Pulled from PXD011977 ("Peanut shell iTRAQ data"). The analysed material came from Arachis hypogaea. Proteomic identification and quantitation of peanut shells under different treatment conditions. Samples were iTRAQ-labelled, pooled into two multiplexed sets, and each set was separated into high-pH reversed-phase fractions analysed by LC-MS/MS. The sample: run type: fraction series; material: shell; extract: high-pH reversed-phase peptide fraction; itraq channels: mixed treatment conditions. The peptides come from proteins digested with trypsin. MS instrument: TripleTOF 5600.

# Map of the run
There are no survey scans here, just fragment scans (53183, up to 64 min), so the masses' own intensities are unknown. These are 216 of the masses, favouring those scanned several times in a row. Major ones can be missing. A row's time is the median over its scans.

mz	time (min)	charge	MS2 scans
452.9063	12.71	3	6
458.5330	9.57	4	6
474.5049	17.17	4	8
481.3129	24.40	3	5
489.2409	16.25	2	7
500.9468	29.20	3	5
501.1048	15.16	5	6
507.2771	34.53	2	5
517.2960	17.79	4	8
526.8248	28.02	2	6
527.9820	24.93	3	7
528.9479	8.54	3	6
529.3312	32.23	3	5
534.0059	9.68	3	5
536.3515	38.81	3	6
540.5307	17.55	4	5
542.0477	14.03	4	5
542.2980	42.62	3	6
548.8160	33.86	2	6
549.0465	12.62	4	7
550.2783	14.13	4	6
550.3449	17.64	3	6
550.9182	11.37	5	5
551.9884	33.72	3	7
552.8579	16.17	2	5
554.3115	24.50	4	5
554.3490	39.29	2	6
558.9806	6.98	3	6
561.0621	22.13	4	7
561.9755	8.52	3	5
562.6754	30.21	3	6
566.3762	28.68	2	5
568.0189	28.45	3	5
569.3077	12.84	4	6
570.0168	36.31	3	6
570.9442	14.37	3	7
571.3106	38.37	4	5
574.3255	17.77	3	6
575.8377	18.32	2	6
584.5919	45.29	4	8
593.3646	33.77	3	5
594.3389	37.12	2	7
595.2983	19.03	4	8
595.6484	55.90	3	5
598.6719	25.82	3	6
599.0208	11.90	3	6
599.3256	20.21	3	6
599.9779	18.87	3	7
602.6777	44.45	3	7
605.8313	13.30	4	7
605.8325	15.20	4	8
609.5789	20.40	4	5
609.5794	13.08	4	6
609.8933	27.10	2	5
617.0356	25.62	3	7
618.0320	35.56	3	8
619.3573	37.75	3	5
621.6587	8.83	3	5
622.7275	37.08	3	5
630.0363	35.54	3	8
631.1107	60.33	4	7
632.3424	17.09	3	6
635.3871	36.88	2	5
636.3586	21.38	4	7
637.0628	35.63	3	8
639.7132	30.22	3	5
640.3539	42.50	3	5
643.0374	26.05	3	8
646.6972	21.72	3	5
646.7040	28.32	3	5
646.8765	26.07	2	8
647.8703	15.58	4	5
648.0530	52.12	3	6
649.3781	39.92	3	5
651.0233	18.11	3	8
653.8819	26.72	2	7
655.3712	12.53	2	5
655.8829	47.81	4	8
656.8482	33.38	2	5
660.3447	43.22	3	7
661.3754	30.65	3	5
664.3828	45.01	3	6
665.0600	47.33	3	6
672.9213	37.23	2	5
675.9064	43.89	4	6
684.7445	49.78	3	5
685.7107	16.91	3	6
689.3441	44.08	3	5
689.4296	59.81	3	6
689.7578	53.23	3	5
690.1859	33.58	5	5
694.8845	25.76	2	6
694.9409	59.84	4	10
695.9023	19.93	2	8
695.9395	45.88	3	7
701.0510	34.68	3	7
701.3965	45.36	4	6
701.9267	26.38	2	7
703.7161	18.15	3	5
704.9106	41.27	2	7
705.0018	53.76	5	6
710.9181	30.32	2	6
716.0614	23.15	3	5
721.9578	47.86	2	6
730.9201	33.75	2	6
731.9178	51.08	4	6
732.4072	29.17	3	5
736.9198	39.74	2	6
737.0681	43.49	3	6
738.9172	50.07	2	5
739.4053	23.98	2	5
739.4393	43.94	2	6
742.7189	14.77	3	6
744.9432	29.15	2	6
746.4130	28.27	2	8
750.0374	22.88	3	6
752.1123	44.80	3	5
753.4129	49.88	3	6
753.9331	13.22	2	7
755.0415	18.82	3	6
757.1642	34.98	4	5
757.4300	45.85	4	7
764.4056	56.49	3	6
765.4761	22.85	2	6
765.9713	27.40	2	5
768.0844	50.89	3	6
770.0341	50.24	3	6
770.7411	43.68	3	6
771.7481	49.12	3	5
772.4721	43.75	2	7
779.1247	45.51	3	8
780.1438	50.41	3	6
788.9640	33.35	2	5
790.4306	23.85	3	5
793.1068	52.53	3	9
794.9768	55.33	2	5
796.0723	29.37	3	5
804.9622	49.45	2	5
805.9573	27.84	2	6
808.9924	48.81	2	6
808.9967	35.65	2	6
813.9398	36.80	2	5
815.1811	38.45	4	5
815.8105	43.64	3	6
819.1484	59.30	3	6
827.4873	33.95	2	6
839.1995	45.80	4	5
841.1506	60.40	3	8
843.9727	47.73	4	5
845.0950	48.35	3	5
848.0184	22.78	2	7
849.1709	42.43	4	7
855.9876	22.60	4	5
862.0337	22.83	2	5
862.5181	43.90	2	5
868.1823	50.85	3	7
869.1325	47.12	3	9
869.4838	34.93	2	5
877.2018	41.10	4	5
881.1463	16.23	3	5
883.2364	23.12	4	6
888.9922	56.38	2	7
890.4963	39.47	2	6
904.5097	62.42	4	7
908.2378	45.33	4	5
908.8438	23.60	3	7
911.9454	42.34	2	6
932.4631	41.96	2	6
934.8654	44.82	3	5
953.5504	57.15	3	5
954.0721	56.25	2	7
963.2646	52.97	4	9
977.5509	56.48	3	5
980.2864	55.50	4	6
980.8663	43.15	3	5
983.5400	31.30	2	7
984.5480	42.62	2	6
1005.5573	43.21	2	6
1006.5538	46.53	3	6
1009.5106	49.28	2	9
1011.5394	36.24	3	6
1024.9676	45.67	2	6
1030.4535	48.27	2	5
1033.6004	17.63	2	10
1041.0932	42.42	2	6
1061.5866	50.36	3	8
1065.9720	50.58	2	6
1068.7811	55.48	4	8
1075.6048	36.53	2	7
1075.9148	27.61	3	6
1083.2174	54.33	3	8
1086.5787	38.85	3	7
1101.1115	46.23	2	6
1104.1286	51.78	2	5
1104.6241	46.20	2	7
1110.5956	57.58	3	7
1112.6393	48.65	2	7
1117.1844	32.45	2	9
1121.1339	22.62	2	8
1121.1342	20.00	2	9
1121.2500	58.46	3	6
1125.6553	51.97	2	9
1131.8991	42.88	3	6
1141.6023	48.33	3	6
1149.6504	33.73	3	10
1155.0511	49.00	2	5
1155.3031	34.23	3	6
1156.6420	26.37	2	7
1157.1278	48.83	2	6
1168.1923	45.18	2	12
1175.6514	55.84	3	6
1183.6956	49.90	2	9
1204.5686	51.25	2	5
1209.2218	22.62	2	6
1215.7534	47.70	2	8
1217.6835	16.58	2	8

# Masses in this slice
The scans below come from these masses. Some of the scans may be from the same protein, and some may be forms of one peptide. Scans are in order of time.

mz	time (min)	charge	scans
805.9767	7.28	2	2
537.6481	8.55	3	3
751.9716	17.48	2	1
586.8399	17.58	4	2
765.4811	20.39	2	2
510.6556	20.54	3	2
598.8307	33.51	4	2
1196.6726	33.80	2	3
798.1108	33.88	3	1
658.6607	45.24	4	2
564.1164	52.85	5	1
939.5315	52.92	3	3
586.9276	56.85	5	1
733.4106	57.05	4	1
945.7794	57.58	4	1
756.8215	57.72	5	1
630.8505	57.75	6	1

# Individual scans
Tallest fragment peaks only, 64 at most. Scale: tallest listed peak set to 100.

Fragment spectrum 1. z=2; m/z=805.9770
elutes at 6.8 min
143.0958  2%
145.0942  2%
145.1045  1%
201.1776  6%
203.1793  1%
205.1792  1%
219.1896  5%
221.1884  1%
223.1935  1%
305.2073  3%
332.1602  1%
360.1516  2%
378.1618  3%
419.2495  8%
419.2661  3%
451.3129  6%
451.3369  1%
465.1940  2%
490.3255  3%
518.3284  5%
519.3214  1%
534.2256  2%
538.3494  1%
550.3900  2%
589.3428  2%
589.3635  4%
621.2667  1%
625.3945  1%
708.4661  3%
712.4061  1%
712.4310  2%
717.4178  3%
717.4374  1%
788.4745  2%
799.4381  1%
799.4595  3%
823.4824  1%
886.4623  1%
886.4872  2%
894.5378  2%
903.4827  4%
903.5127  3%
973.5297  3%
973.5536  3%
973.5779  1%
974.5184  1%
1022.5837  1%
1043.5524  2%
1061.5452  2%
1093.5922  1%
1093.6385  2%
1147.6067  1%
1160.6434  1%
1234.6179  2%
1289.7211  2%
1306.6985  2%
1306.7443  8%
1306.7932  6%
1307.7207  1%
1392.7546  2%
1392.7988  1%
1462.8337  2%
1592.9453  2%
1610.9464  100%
What each peak is: 451.31 = y(1); 550.39 = y(2); 708.47 = y(4); 823.48 = y(5); 1022.58 = y(7); 419.25 = b(1); 518.33 = b(2); 589.36 = b(3); 717.42 = b(4); 903.48 = b(6); 974.52 = b(7); 1061.55 = b(8); 1160.64 = b(9); 886.46 = b(6)-NH3; 1043.55 = b(8)-H2O; 490.33 = a(2)
Suggested sequence: [+304.2054]-NVAQADASVK[+304.2054] (prob. 0.99)

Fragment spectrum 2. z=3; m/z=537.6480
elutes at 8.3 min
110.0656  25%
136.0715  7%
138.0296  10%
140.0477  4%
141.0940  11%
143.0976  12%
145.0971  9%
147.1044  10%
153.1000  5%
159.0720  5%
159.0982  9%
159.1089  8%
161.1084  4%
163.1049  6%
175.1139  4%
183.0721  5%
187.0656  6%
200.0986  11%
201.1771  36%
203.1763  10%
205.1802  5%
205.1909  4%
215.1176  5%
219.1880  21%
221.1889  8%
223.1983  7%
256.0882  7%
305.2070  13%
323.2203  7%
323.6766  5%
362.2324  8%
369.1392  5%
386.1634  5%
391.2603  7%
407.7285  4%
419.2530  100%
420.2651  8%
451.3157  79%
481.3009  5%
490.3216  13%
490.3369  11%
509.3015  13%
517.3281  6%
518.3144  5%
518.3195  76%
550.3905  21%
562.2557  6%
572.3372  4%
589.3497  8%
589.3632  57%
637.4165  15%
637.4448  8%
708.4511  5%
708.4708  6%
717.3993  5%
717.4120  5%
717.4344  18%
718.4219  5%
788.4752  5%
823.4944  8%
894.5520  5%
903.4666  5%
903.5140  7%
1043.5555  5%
The same neutral mass as scan 1, in a different charge state. Recurring here: scan 1's b(2), b(3), b(4), b(6), y(1), y(2), y(4) and y(5).
What each peak is: 451.32 = y(1); 550.39 = y(2); 637.42 = y(3); 708.45 = y(4); 823.49 = y(5); 419.25 = b(1); 518.32 = b(2); 589.36 = b(3); 717.41 = b(4); 903.47 = b(6); 572.34 = b(3)-NH3; 1043.56 = b(8)-H2O; 391.26 = a(1); 490.32 = a(2); 386.16 = internal-AQAD
Suggested sequence: [+304.2054]-NVAQADASVK[+304.2054] (prob. 0.99)

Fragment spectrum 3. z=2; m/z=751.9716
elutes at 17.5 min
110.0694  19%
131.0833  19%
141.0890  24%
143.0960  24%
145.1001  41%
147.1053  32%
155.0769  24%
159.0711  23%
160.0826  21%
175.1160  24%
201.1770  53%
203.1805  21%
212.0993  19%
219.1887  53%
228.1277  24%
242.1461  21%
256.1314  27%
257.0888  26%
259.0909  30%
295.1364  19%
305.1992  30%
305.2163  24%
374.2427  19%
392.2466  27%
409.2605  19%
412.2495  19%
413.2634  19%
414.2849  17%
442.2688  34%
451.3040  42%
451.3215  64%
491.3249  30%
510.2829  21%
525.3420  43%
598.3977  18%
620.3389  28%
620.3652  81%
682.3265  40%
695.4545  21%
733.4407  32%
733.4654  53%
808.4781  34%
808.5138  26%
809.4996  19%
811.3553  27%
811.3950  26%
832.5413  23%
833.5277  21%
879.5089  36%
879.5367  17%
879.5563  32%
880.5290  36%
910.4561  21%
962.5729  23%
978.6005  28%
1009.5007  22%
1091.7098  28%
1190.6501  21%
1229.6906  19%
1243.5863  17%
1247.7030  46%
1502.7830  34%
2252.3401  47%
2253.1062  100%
What each peak is: 451.32 = y(1); 808.48 = y(6); 879.51 = y(7); 978.60 = y(8); 412.25 = b(4); 525.34 = b(5); 695.45 = b(7); 809.50 = b(9); 733.44 = y(5)-H2O; 305.22 = whole tag
Suggested sequence: LAVQLVAGGSGVK[+304.2054] (prob. 0.99)

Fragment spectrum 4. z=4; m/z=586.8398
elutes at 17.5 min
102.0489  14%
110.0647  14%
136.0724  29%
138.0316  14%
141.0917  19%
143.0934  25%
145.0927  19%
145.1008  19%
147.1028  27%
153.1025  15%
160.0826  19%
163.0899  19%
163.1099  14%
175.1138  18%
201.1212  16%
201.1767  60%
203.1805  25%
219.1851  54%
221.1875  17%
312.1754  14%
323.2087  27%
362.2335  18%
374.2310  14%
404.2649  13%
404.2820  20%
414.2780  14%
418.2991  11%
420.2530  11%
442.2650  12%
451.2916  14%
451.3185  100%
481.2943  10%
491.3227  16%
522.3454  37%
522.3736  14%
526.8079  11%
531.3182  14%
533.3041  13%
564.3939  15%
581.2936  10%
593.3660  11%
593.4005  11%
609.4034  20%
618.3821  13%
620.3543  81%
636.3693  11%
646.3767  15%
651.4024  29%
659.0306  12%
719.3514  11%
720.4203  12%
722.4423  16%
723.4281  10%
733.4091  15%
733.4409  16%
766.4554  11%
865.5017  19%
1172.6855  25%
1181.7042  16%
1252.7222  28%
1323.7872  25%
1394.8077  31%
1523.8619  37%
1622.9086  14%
What each peak is: 451.32 = y(1); 522.35 = y(2); 593.40 = y(3); 722.44 = y(4); 404.28 = b(1); 491.32 = b(2); 1181.70 = b(5); 1252.72 = b(6); 1323.79 = b(7); 1394.81 = b(8); 1523.86 = b(9); 1622.91 = b(10); 1172.69 = precursor²⁺
Suggested sequence: [+304.2054]-VSK[+304.2054]EEAAAEVEAAK[+304.2054] (prob. 0.99)

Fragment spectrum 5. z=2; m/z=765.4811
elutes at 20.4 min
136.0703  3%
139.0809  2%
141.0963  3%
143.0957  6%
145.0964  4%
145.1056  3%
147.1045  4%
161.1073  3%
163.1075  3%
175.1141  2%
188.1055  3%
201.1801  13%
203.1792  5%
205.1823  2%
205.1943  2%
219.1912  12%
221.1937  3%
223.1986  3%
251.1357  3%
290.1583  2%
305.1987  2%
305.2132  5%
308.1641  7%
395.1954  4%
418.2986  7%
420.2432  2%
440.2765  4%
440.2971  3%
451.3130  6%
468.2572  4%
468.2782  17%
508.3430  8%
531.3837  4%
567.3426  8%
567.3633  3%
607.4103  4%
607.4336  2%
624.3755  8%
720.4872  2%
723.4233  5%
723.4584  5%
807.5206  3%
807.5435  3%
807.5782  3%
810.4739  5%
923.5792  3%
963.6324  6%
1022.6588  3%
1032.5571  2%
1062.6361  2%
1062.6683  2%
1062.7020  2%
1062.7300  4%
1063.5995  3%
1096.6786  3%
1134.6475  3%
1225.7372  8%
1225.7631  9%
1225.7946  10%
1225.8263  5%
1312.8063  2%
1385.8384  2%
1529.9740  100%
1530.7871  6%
What each peak is: 451.31 = y(1); 508.34 = y(2); 607.41 = y(3); 720.49 = y(4); 807.52 = y(5); 963.63 = y(7); 1062.67 = y(8); 468.28 = b(1); 567.34 = b(2); 624.38 = b(3); 723.42 = b(4); 810.47 = b(5); 440.28 = a(1); 305.21 = whole tag
Suggested sequence: [+304.2054]-YVGVSLVGK[+304.2054] (prob. 0.99)

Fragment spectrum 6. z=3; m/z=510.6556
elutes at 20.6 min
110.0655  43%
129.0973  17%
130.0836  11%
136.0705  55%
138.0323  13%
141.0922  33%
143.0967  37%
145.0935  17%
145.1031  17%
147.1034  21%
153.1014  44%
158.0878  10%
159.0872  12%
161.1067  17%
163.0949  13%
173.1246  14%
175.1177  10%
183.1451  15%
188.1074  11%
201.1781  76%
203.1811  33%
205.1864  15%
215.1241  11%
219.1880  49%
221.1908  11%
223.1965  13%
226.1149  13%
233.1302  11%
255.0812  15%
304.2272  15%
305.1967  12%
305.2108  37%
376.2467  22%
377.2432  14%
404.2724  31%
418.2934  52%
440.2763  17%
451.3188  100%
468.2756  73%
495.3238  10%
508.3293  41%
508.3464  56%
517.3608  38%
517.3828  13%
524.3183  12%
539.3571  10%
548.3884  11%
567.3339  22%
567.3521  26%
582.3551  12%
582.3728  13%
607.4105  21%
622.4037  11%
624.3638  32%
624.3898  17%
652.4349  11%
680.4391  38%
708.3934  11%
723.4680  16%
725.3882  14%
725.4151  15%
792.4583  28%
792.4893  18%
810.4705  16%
Same neutral mass as scan 5, at another charge and at about the same time. Shared peaks include scan 5's b(1), b(2), b(3), b(5), y(1), y(2) and y(3).
What each peak is: 451.32 = y(1); 508.35 = y(2); 607.41 = y(3); 404.27 = y(5)²⁺; 468.28 = b(1); 567.35 = b(2); 624.36 = b(3); 810.47 = b(5); 792.46 = b(5)-H2O; 440.28 = a(1); 539.36 = a(2)
Suggested sequence: [+304.2054]-YVGVSLVGK[+304.2054] (prob. 0.99)

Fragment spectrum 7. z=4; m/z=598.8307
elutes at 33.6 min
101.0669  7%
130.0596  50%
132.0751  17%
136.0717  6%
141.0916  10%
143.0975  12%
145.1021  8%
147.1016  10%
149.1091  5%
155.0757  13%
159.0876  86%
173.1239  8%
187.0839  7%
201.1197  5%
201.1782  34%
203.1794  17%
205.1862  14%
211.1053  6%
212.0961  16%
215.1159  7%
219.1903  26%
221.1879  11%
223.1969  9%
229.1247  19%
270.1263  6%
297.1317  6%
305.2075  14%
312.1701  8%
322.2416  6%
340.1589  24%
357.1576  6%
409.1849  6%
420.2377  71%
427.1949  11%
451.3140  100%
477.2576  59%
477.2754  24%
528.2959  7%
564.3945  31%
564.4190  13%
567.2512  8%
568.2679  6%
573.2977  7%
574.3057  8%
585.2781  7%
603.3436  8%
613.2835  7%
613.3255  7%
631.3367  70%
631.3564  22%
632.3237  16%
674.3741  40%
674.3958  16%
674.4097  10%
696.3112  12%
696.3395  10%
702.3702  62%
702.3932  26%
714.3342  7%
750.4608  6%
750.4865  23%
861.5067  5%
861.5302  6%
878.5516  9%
What each peak is: 451.31 = y(1); 564.39 = y(2); 750.49 = y(3); 878.55 = y(4); 420.24 = b(1); 477.26 = b(2); 574.31 = b(3); 631.34 = b(4); 702.37 = b(5); 861.51 = y(4)-NH3; 613.33 = b(4)-H2O; 674.37 = a(5); 340.16 = internal-PGGQ; 427.19 = internal-PGGQS
Suggested sequence: [+304.2054]-DGPGAPGGQSWTVQWLK[+304.2054] (prob. 0.99)

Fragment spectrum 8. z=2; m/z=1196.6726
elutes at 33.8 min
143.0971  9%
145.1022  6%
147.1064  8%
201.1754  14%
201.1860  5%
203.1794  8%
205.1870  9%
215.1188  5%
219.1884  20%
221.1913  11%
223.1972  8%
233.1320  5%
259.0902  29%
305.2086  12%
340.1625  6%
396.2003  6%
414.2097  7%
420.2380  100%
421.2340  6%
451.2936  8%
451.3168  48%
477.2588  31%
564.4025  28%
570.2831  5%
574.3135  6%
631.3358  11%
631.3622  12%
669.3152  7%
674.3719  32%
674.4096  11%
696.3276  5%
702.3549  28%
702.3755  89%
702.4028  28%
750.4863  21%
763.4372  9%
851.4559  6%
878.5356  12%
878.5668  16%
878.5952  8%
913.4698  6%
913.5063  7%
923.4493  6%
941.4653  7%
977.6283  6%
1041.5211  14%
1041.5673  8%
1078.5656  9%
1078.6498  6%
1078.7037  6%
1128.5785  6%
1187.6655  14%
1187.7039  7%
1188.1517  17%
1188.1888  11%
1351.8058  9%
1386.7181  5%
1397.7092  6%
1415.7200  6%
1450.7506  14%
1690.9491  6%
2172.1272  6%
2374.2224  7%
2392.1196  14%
The same neutral mass as scan 7, at another charge and at about the same time. Recurring here: scan 7's b(2), b(3), b(4), b(5), y(1), y(2), y(3) and y(4).
What each peak is: 451.32 = y(1); 564.40 = y(2); 750.49 = y(3); 878.54 = y(4); 1078.65 = y(6); 1690.95 = y(12); 420.24 = b(1); 477.26 = b(2); 574.31 = b(3); 631.34 = b(4); 702.38 = b(5); 913.47 = b(8); 1041.52 = b(9); 1128.58 = b(10); 1187.67 = precursor-H2O²⁺; 1188.15 = precursor-NH3²⁺; 340.16 = internal-PGGQ
Suggested sequence: [+304.2054]-DGPGAPGGQSWTVQWLK[+304.2054] (prob. 0.99)

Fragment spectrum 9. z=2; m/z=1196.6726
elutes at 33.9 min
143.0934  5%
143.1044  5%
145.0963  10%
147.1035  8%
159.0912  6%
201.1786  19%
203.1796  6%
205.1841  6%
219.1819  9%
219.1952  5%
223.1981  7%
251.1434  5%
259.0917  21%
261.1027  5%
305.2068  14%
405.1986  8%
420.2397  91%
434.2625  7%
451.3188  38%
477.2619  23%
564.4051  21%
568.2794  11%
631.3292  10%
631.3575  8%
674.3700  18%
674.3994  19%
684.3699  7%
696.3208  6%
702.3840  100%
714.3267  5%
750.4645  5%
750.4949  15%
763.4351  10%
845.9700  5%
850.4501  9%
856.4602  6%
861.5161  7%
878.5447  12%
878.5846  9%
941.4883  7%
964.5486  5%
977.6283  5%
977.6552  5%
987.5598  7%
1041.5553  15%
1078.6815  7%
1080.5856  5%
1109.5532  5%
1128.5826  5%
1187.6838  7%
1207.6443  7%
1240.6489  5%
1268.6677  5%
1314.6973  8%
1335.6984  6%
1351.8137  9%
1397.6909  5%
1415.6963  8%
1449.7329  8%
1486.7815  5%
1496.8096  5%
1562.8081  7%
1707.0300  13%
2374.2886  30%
The same precursor as scan 8 and at about the same time. Shared peaks include that scan's b(2), b(4), b(5), b(10), y(1), y(2), y(3) and y(4).
What each peak is: 451.32 = y(1); 564.41 = y(2); 750.49 = y(3); 878.54 = y(4); 977.63 = y(5); 1078.68 = y(6); 845.97 = y(12)²⁺; 420.24 = b(1); 477.26 = b(2); 631.33 = b(4); 702.38 = b(5); 856.46 = b(7); 1128.58 = b(10); 1415.70 = b(12); 861.52 = y(4)-NH3; 684.37 = b(5)-H2O; 1397.69 = b(12)-H2O; 159.09 = immonium W
Suggested sequence: [+304.2054]-DGPGAPGGQSWTVQWLK[+304.2054] (prob. 0.99)

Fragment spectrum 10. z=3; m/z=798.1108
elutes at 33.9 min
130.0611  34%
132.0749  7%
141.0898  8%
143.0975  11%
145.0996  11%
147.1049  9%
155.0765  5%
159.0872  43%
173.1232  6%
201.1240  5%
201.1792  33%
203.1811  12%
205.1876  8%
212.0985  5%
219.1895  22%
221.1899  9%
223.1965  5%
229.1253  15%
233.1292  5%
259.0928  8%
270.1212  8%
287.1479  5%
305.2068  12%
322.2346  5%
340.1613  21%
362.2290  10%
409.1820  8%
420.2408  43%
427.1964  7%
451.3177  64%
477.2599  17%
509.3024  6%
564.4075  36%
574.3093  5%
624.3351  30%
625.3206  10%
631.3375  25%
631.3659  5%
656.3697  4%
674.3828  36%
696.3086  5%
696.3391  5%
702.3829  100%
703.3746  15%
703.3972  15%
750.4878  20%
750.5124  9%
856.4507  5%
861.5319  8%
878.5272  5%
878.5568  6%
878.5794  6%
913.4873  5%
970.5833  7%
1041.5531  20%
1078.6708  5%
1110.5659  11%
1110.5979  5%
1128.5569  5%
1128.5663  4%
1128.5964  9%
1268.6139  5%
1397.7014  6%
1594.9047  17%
Same neutral mass as scan 7, in a different charge state and at about the same time. The peaks in common include that scan's b(1), b(2), b(3), b(4), b(5), y(1), y(2) and y(3).
What each peak is: 451.32 = y(1); 564.41 = y(2); 750.49 = y(3); 878.53 = y(4); 1078.67 = y(6); 420.24 = b(1); 477.26 = b(2); 574.31 = b(3); 631.34 = b(4); 702.38 = b(5); 856.45 = b(7); 1128.56 = b(10); 1110.57 = b(10)-H2O; 1397.70 = b(12)-H2O; 674.38 = a(5); 340.16 = internal-PGGQ; 427.20 = internal-PGGQS
Suggested sequence: [+304.2054]-DGPGAPGGQSWTVQWLK[+304.2054] (prob. 0.99)

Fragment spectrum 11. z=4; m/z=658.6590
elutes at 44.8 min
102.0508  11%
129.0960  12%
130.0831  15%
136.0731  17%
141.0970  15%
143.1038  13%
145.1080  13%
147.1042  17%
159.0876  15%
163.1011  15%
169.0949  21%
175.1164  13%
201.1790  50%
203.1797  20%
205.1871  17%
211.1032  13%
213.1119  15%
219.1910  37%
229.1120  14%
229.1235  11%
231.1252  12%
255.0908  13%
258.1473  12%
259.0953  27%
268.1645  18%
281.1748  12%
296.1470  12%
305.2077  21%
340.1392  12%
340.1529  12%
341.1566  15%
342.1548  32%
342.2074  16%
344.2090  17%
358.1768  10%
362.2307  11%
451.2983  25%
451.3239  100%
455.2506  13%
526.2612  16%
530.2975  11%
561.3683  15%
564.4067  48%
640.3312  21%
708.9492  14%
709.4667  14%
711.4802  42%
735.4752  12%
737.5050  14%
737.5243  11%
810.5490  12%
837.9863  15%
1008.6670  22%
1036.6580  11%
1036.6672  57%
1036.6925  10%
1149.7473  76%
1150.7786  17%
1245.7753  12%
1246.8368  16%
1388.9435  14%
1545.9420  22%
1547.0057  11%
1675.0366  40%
What each peak is: 451.32 = y(1); 564.41 = y(2); 711.48 = y(3); 810.55 = y(4); 737.51 = b(1); 1036.66 = b(4); 1149.75 = b(5); 708.95 = b(8)²⁺; 1545.94 = b(9); 837.99 = b(10)²⁺; 1008.67 = a(4); 268.16 = internal-PAV
Suggested sequence: [+304.2054]-K[+304.2054]IGEIPAVEEFVFLK[+304.2054] (prob. 0.99)

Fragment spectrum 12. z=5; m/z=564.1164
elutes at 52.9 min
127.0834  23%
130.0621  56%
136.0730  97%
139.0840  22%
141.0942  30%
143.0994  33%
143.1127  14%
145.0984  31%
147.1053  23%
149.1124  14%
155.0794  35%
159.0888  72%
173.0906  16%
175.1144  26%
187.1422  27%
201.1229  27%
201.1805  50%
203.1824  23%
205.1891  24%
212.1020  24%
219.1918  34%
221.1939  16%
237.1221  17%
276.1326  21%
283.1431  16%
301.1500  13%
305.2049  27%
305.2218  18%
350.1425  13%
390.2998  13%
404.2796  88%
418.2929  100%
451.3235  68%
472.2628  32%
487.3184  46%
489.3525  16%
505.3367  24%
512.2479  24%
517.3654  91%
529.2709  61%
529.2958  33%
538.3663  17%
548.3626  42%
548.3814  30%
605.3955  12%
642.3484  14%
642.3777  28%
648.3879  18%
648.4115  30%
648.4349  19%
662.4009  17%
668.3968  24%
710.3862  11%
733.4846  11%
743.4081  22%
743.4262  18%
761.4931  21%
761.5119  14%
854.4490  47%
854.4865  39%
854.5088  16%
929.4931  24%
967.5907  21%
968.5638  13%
What each peak is: 451.32 = y(1); 548.36 = y(2); 605.40 = y(3); 662.40 = y(4); 404.28 = b(1); 505.34 = b(2); 668.40 = b(3); 854.45 = b(5); 487.32 = b(2)-H2O; 212.10 = internal-GGP; 301.15 = internal-AGAT; 136.07 = immonium Y
Suggested sequence: [+304.2054]-VTYADLFQLAGATAVEEAGGPK[+304.2054] (prob. 0.90)

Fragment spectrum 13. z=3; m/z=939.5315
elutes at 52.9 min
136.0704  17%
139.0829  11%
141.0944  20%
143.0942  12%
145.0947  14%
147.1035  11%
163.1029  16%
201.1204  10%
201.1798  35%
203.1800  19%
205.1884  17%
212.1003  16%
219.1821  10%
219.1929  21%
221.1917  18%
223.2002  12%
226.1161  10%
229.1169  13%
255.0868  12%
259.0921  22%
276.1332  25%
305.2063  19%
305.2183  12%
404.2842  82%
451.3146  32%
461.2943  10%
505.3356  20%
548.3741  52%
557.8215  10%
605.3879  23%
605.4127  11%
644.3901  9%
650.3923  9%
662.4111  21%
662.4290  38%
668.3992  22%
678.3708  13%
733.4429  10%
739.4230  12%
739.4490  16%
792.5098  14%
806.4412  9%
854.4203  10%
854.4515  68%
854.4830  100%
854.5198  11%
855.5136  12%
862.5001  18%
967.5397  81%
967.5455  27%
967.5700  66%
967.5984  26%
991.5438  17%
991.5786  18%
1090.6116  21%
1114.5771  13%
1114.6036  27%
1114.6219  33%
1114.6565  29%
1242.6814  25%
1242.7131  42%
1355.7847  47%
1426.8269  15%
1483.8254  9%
The same neutral mass as scan 12, in a different charge state and at about the same time. Shared peaks include that scan's b(1), b(2), b(3), b(5), y(1), y(2), y(3) and y(4).
What each peak is: 451.31 = y(1); 548.37 = y(2); 605.39 = y(3); 662.41 = y(4); 733.44 = y(5); 862.50 = y(6); 991.54 = y(7); 1090.61 = y(8); 404.28 = b(1); 505.34 = b(2); 668.40 = b(3); 739.42 = b(4); 854.45 = b(5); 967.54 = b(6); 1114.60 = b(7); 1242.68 = b(8); 1355.78 = b(9); 1483.83 = b(11); 650.39 = b(3)-H2O
Suggested sequence: [+304.2054]-VTYADLFQLAGATAVEEAGGPK[+304.2054] (prob. 0.99)

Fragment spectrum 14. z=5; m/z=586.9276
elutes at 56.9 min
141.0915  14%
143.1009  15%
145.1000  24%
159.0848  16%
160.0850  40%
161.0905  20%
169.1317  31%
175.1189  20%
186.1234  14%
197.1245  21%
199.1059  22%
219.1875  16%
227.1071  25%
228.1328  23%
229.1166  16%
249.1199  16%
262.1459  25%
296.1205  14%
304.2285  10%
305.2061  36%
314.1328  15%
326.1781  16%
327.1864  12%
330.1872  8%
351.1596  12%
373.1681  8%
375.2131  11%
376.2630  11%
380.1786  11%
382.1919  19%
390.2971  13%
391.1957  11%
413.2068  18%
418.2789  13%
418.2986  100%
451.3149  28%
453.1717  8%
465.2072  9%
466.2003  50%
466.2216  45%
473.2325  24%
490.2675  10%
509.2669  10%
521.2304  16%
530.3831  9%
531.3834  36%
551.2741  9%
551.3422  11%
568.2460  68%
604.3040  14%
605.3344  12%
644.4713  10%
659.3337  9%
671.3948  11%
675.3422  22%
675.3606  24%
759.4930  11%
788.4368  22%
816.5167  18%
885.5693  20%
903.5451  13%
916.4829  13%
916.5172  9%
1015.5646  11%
What each peak is: 175.12 = y(1); 262.15 = y(2); 391.20 = y(3); 490.27 = y(4); 604.30 = y(5); 675.34 = y(6); 788.44 = y(7); 916.48 = y(8); 1015.56 = y(9); 418.30 = b(1); 531.38 = b(2); 644.47 = b(3); 759.49 = b(4); 816.52 = b(5); 903.55 = b(6); 473.23 = y(4)-NH3; 390.30 = a(1); 413.21 = internal-ESPV
Suggested sequence: [+304.2054]-IILDGSPESPVEFVQVQIANVESR (prob. 0.99)

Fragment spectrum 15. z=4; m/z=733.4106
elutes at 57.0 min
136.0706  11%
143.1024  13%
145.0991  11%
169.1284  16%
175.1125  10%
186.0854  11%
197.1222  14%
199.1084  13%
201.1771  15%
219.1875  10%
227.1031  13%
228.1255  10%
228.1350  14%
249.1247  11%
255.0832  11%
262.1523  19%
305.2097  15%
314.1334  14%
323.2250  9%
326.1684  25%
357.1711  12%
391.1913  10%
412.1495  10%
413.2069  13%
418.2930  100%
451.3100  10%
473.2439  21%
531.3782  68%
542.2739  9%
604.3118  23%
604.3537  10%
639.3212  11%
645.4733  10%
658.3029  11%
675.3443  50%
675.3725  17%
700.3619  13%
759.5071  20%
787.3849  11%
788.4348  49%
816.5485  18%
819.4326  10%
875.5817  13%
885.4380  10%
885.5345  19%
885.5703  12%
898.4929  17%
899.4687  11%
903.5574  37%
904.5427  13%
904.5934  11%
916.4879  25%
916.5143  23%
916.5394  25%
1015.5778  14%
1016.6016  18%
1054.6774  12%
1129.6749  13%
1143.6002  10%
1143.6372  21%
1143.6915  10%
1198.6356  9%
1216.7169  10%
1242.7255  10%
The same neutral mass as scan 14, at another charge and at about the same time. The peaks in common include scan 14's b(2), b(6), y(2), y(3), y(5), y(6), y(7) and y(8).
What each peak is: 262.15 = y(2); 391.19 = y(3); 604.31 = y(5); 675.34 = y(6); 788.43 = y(7); 916.49 = y(8); 1143.60 = y(10); 418.29 = b(1); 531.38 = b(2); 903.56 = b(6); 473.24 = y(4)-NH3; 658.30 = y(6)-NH3; 899.47 = y(8)-NH3; 885.53 = b(6)-H2O; 199.11 = internal-PE-CO; 227.10 = internal-PE; 228.14 = internal-VQ; 314.13 = internal-SPE; 413.21 = internal-ESPV
Suggested sequence: [+304.2054]-IILDGSPESPVEFVQVQIANVESR (prob. 0.90)

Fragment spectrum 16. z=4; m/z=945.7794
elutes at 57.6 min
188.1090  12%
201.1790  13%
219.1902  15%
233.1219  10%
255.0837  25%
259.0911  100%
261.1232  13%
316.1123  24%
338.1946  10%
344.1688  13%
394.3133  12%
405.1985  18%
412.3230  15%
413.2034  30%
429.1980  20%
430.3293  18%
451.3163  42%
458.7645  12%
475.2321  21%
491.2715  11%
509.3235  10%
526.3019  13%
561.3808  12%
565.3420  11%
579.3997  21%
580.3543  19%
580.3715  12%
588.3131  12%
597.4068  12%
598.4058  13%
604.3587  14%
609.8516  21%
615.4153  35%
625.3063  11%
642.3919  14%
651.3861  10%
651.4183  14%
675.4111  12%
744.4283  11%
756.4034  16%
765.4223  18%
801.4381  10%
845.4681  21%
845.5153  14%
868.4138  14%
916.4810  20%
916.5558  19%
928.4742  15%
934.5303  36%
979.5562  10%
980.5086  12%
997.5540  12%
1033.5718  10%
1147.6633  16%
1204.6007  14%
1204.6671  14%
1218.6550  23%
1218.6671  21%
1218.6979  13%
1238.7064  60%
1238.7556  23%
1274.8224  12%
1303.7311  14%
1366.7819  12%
What each peak is: 451.32 = y(1); 580.35 = y(2); 651.39 = y(3); 1238.71 = y(8); 491.27 = b(2); 604.36 = b(3); 675.41 = b(4); 934.53 = b(7); 1033.57 = b(8); 1218.67 = b(10); 744.43 = b(5)-H2O; 845.47 = b(6)-H2O; 413.20 = internal-VPSE; 429.20 = internal-DLAE
Suggested sequence: [+304.2054]-GELASTAVNAPMVPSEVLTELQPYVDLAEK[+304.2054] (prob. 0.90)

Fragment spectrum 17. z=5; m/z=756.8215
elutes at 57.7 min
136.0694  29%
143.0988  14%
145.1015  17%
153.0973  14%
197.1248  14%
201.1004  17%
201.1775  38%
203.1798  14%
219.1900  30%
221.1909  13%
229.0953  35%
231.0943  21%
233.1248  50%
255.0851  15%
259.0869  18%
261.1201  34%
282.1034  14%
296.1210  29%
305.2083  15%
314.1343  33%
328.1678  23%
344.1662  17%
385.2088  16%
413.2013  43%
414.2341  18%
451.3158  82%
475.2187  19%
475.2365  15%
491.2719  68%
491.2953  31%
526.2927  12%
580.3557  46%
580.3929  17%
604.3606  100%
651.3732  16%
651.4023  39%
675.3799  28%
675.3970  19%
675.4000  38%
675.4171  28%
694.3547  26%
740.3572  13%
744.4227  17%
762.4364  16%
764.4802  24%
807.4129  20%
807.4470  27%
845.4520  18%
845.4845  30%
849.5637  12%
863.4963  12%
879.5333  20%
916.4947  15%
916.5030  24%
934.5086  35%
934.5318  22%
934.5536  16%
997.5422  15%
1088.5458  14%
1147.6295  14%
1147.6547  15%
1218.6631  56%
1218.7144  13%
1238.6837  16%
The same neutral mass as scan 16, in a different charge state and at about the same time. Shared peaks include that scan's b(2), b(3), b(4), b(7), b(10), y(1), y(2) and y(8).
What each peak is: 451.32 = y(1); 580.36 = y(2); 651.40 = y(3); 764.48 = y(4); 1238.68 = y(8); 491.27 = b(2); 604.36 = b(3); 675.40 = b(4); 762.44 = b(5); 934.51 = b(7); 1147.63 = b(9); 1218.66 = b(10); 744.42 = b(5)-H2O; 845.45 = b(6)-H2O; 916.50 = b(7)-H2O; 296.12 = internal-PSE-H2O; 314.13 = internal-PSE; 328.17 = internal-PMV; 413.20 = internal-VPSE; 475.22 = internal-PYVD
Suggested sequence: [+304.2054]-GELASTAVNAPMVPSEVLTELQPYVDLAEK[+304.2054] (prob. 0.90)

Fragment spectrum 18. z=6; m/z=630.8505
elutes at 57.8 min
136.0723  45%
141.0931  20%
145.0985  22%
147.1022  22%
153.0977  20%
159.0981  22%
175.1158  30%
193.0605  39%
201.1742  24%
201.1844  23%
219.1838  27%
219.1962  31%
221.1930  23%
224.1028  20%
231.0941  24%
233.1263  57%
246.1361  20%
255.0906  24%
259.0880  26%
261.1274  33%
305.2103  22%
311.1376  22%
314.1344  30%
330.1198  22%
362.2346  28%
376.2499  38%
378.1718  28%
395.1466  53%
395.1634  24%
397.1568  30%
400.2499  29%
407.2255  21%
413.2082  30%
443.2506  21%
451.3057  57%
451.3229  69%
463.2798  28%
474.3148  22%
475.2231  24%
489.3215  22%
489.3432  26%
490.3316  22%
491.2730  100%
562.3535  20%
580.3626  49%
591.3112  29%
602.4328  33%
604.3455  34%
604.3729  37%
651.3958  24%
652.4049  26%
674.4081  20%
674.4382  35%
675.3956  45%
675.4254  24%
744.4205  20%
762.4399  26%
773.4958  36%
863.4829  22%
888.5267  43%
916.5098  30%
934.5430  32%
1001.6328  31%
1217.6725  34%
Same neutral mass as scan 17, in a different charge state and at about the same time. Shared peaks include that scan's b(2), b(4), b(5), y(1), y(2) and y(3).
What each peak is: 451.32 = y(1); 580.36 = y(2); 651.40 = y(3); 362.23 = b(1); 491.27 = b(2); 675.40 = b(4); 762.44 = b(5); 863.48 = b(6); 562.35 = y(2)-H2O; 744.42 = b(5)-H2O; 916.51 = b(7)-H2O; 463.28 = a(2); 314.13 = internal-PSE; 443.25 = internal-EVLT; 475.22 = internal-PYVD
Suggested sequence: [+304.2054]-GELASTAVNAPMVPSEVLTELQPYVDLAEK[+304.2054] (prob. 0.90)

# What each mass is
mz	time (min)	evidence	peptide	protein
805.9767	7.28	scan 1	[+304.2054]-NVAQADASVK[+304.2054]	D-3-phosphoglycerate dehydrogenase (A0A444XV99)
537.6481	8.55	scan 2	[+304.2054]-NVAQADASVK[+304.2054]	D-3-phosphoglycerate dehydrogenase (A0A444XV99)
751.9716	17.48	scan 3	LAVQLVAGGSGVK[+304.2054]	D-3-phosphoglycerate dehydrogenase (A0A444XV99)
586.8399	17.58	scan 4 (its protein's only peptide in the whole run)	[+304.2054]-VSK[+304.2054]EEAAAEVEAAK[+304.2054]	Interactor of constitutive active ROPs 3 (A0A445E4N7) (rests on one peptide)
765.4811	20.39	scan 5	[+304.2054]-YVGVSLVGK[+304.2054]	D-3-phosphoglycerate dehydrogenase (A0A444XV99)
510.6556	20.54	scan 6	[+304.2054]-YVGVSLVGK[+304.2054]	D-3-phosphoglycerate dehydrogenase (A0A444XV99)
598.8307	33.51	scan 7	[+304.2054]-DGPGAPGGQSWTVQWLK[+304.2054]	L-ascorbate peroxidase (A0A445CA13)
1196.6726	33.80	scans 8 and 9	[+304.2054]-DGPGAPGGQSWTVQWLK[+304.2054]	L-ascorbate peroxidase (A0A445CA13)
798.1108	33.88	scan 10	[+304.2054]-DGPGAPGGQSWTVQWLK[+304.2054]	L-ascorbate peroxidase (A0A445CA13)
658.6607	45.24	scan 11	[+304.2054]-K[+304.2054]IGEIPAVEEFVFLK[+304.2054]	D-3-phosphoglycerate dehydrogenase (A0A444XV99)
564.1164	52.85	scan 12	[+304.2054]-VTYADLFQLAGATAVEEAGGPK[+304.2054]	L-ascorbate peroxidase (A0A445CA13)
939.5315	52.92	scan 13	[+304.2054]-VTYADLFQLAGATAVEEAGGPK[+304.2054]	L-ascorbate peroxidase (A0A445CA13)
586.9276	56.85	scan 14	[+304.2054]-IILDGSPESPVEFVQVQIANVESR	D-3-phosphoglycerate dehydrogenase (A0A444XV99)
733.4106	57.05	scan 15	[+304.2054]-IILDGSPESPVEFVQVQIANVESR	D-3-phosphoglycerate dehydrogenase (A0A444XV99)
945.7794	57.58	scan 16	[+304.2054]-GELASTAVNAPMVPSEVLTELQPYVDLAEK[+304.2054]	D-3-phosphoglycerate dehydrogenase (A0A444XV99)
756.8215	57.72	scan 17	[+304.2054]-GELASTAVNAPMVPSEVLTELQPYVDLAEK[+304.2054]	D-3-phosphoglycerate dehydrogenase (A0A444XV99)
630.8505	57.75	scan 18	[+304.2054]-GELASTAVNAPMVPSEVLTELQPYVDLAEK[+304.2054]	D-3-phosphoglycerate dehydrogenase (A0A444XV99)

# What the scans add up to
- Scans 1, 2, 3, 5, 6, 11, 14, 15, 16, 17 and 18: 6 peptides of D-3-phosphoglycerate dehydrogenase (Ahy_B09g099960, A0A444XV99). These scans cover residues 171-180, 189-197, 361-390, 394-406, 464-487 and 584-598 of its 599 residues.
- Scans 7, 8, 9, 10, 12 and 13: 2 peptides of L-ascorbate peroxidase (Ahy_A07g033732, A0A445CA13). These scans cover residues 188-209 and 286-302 of its 457 residues.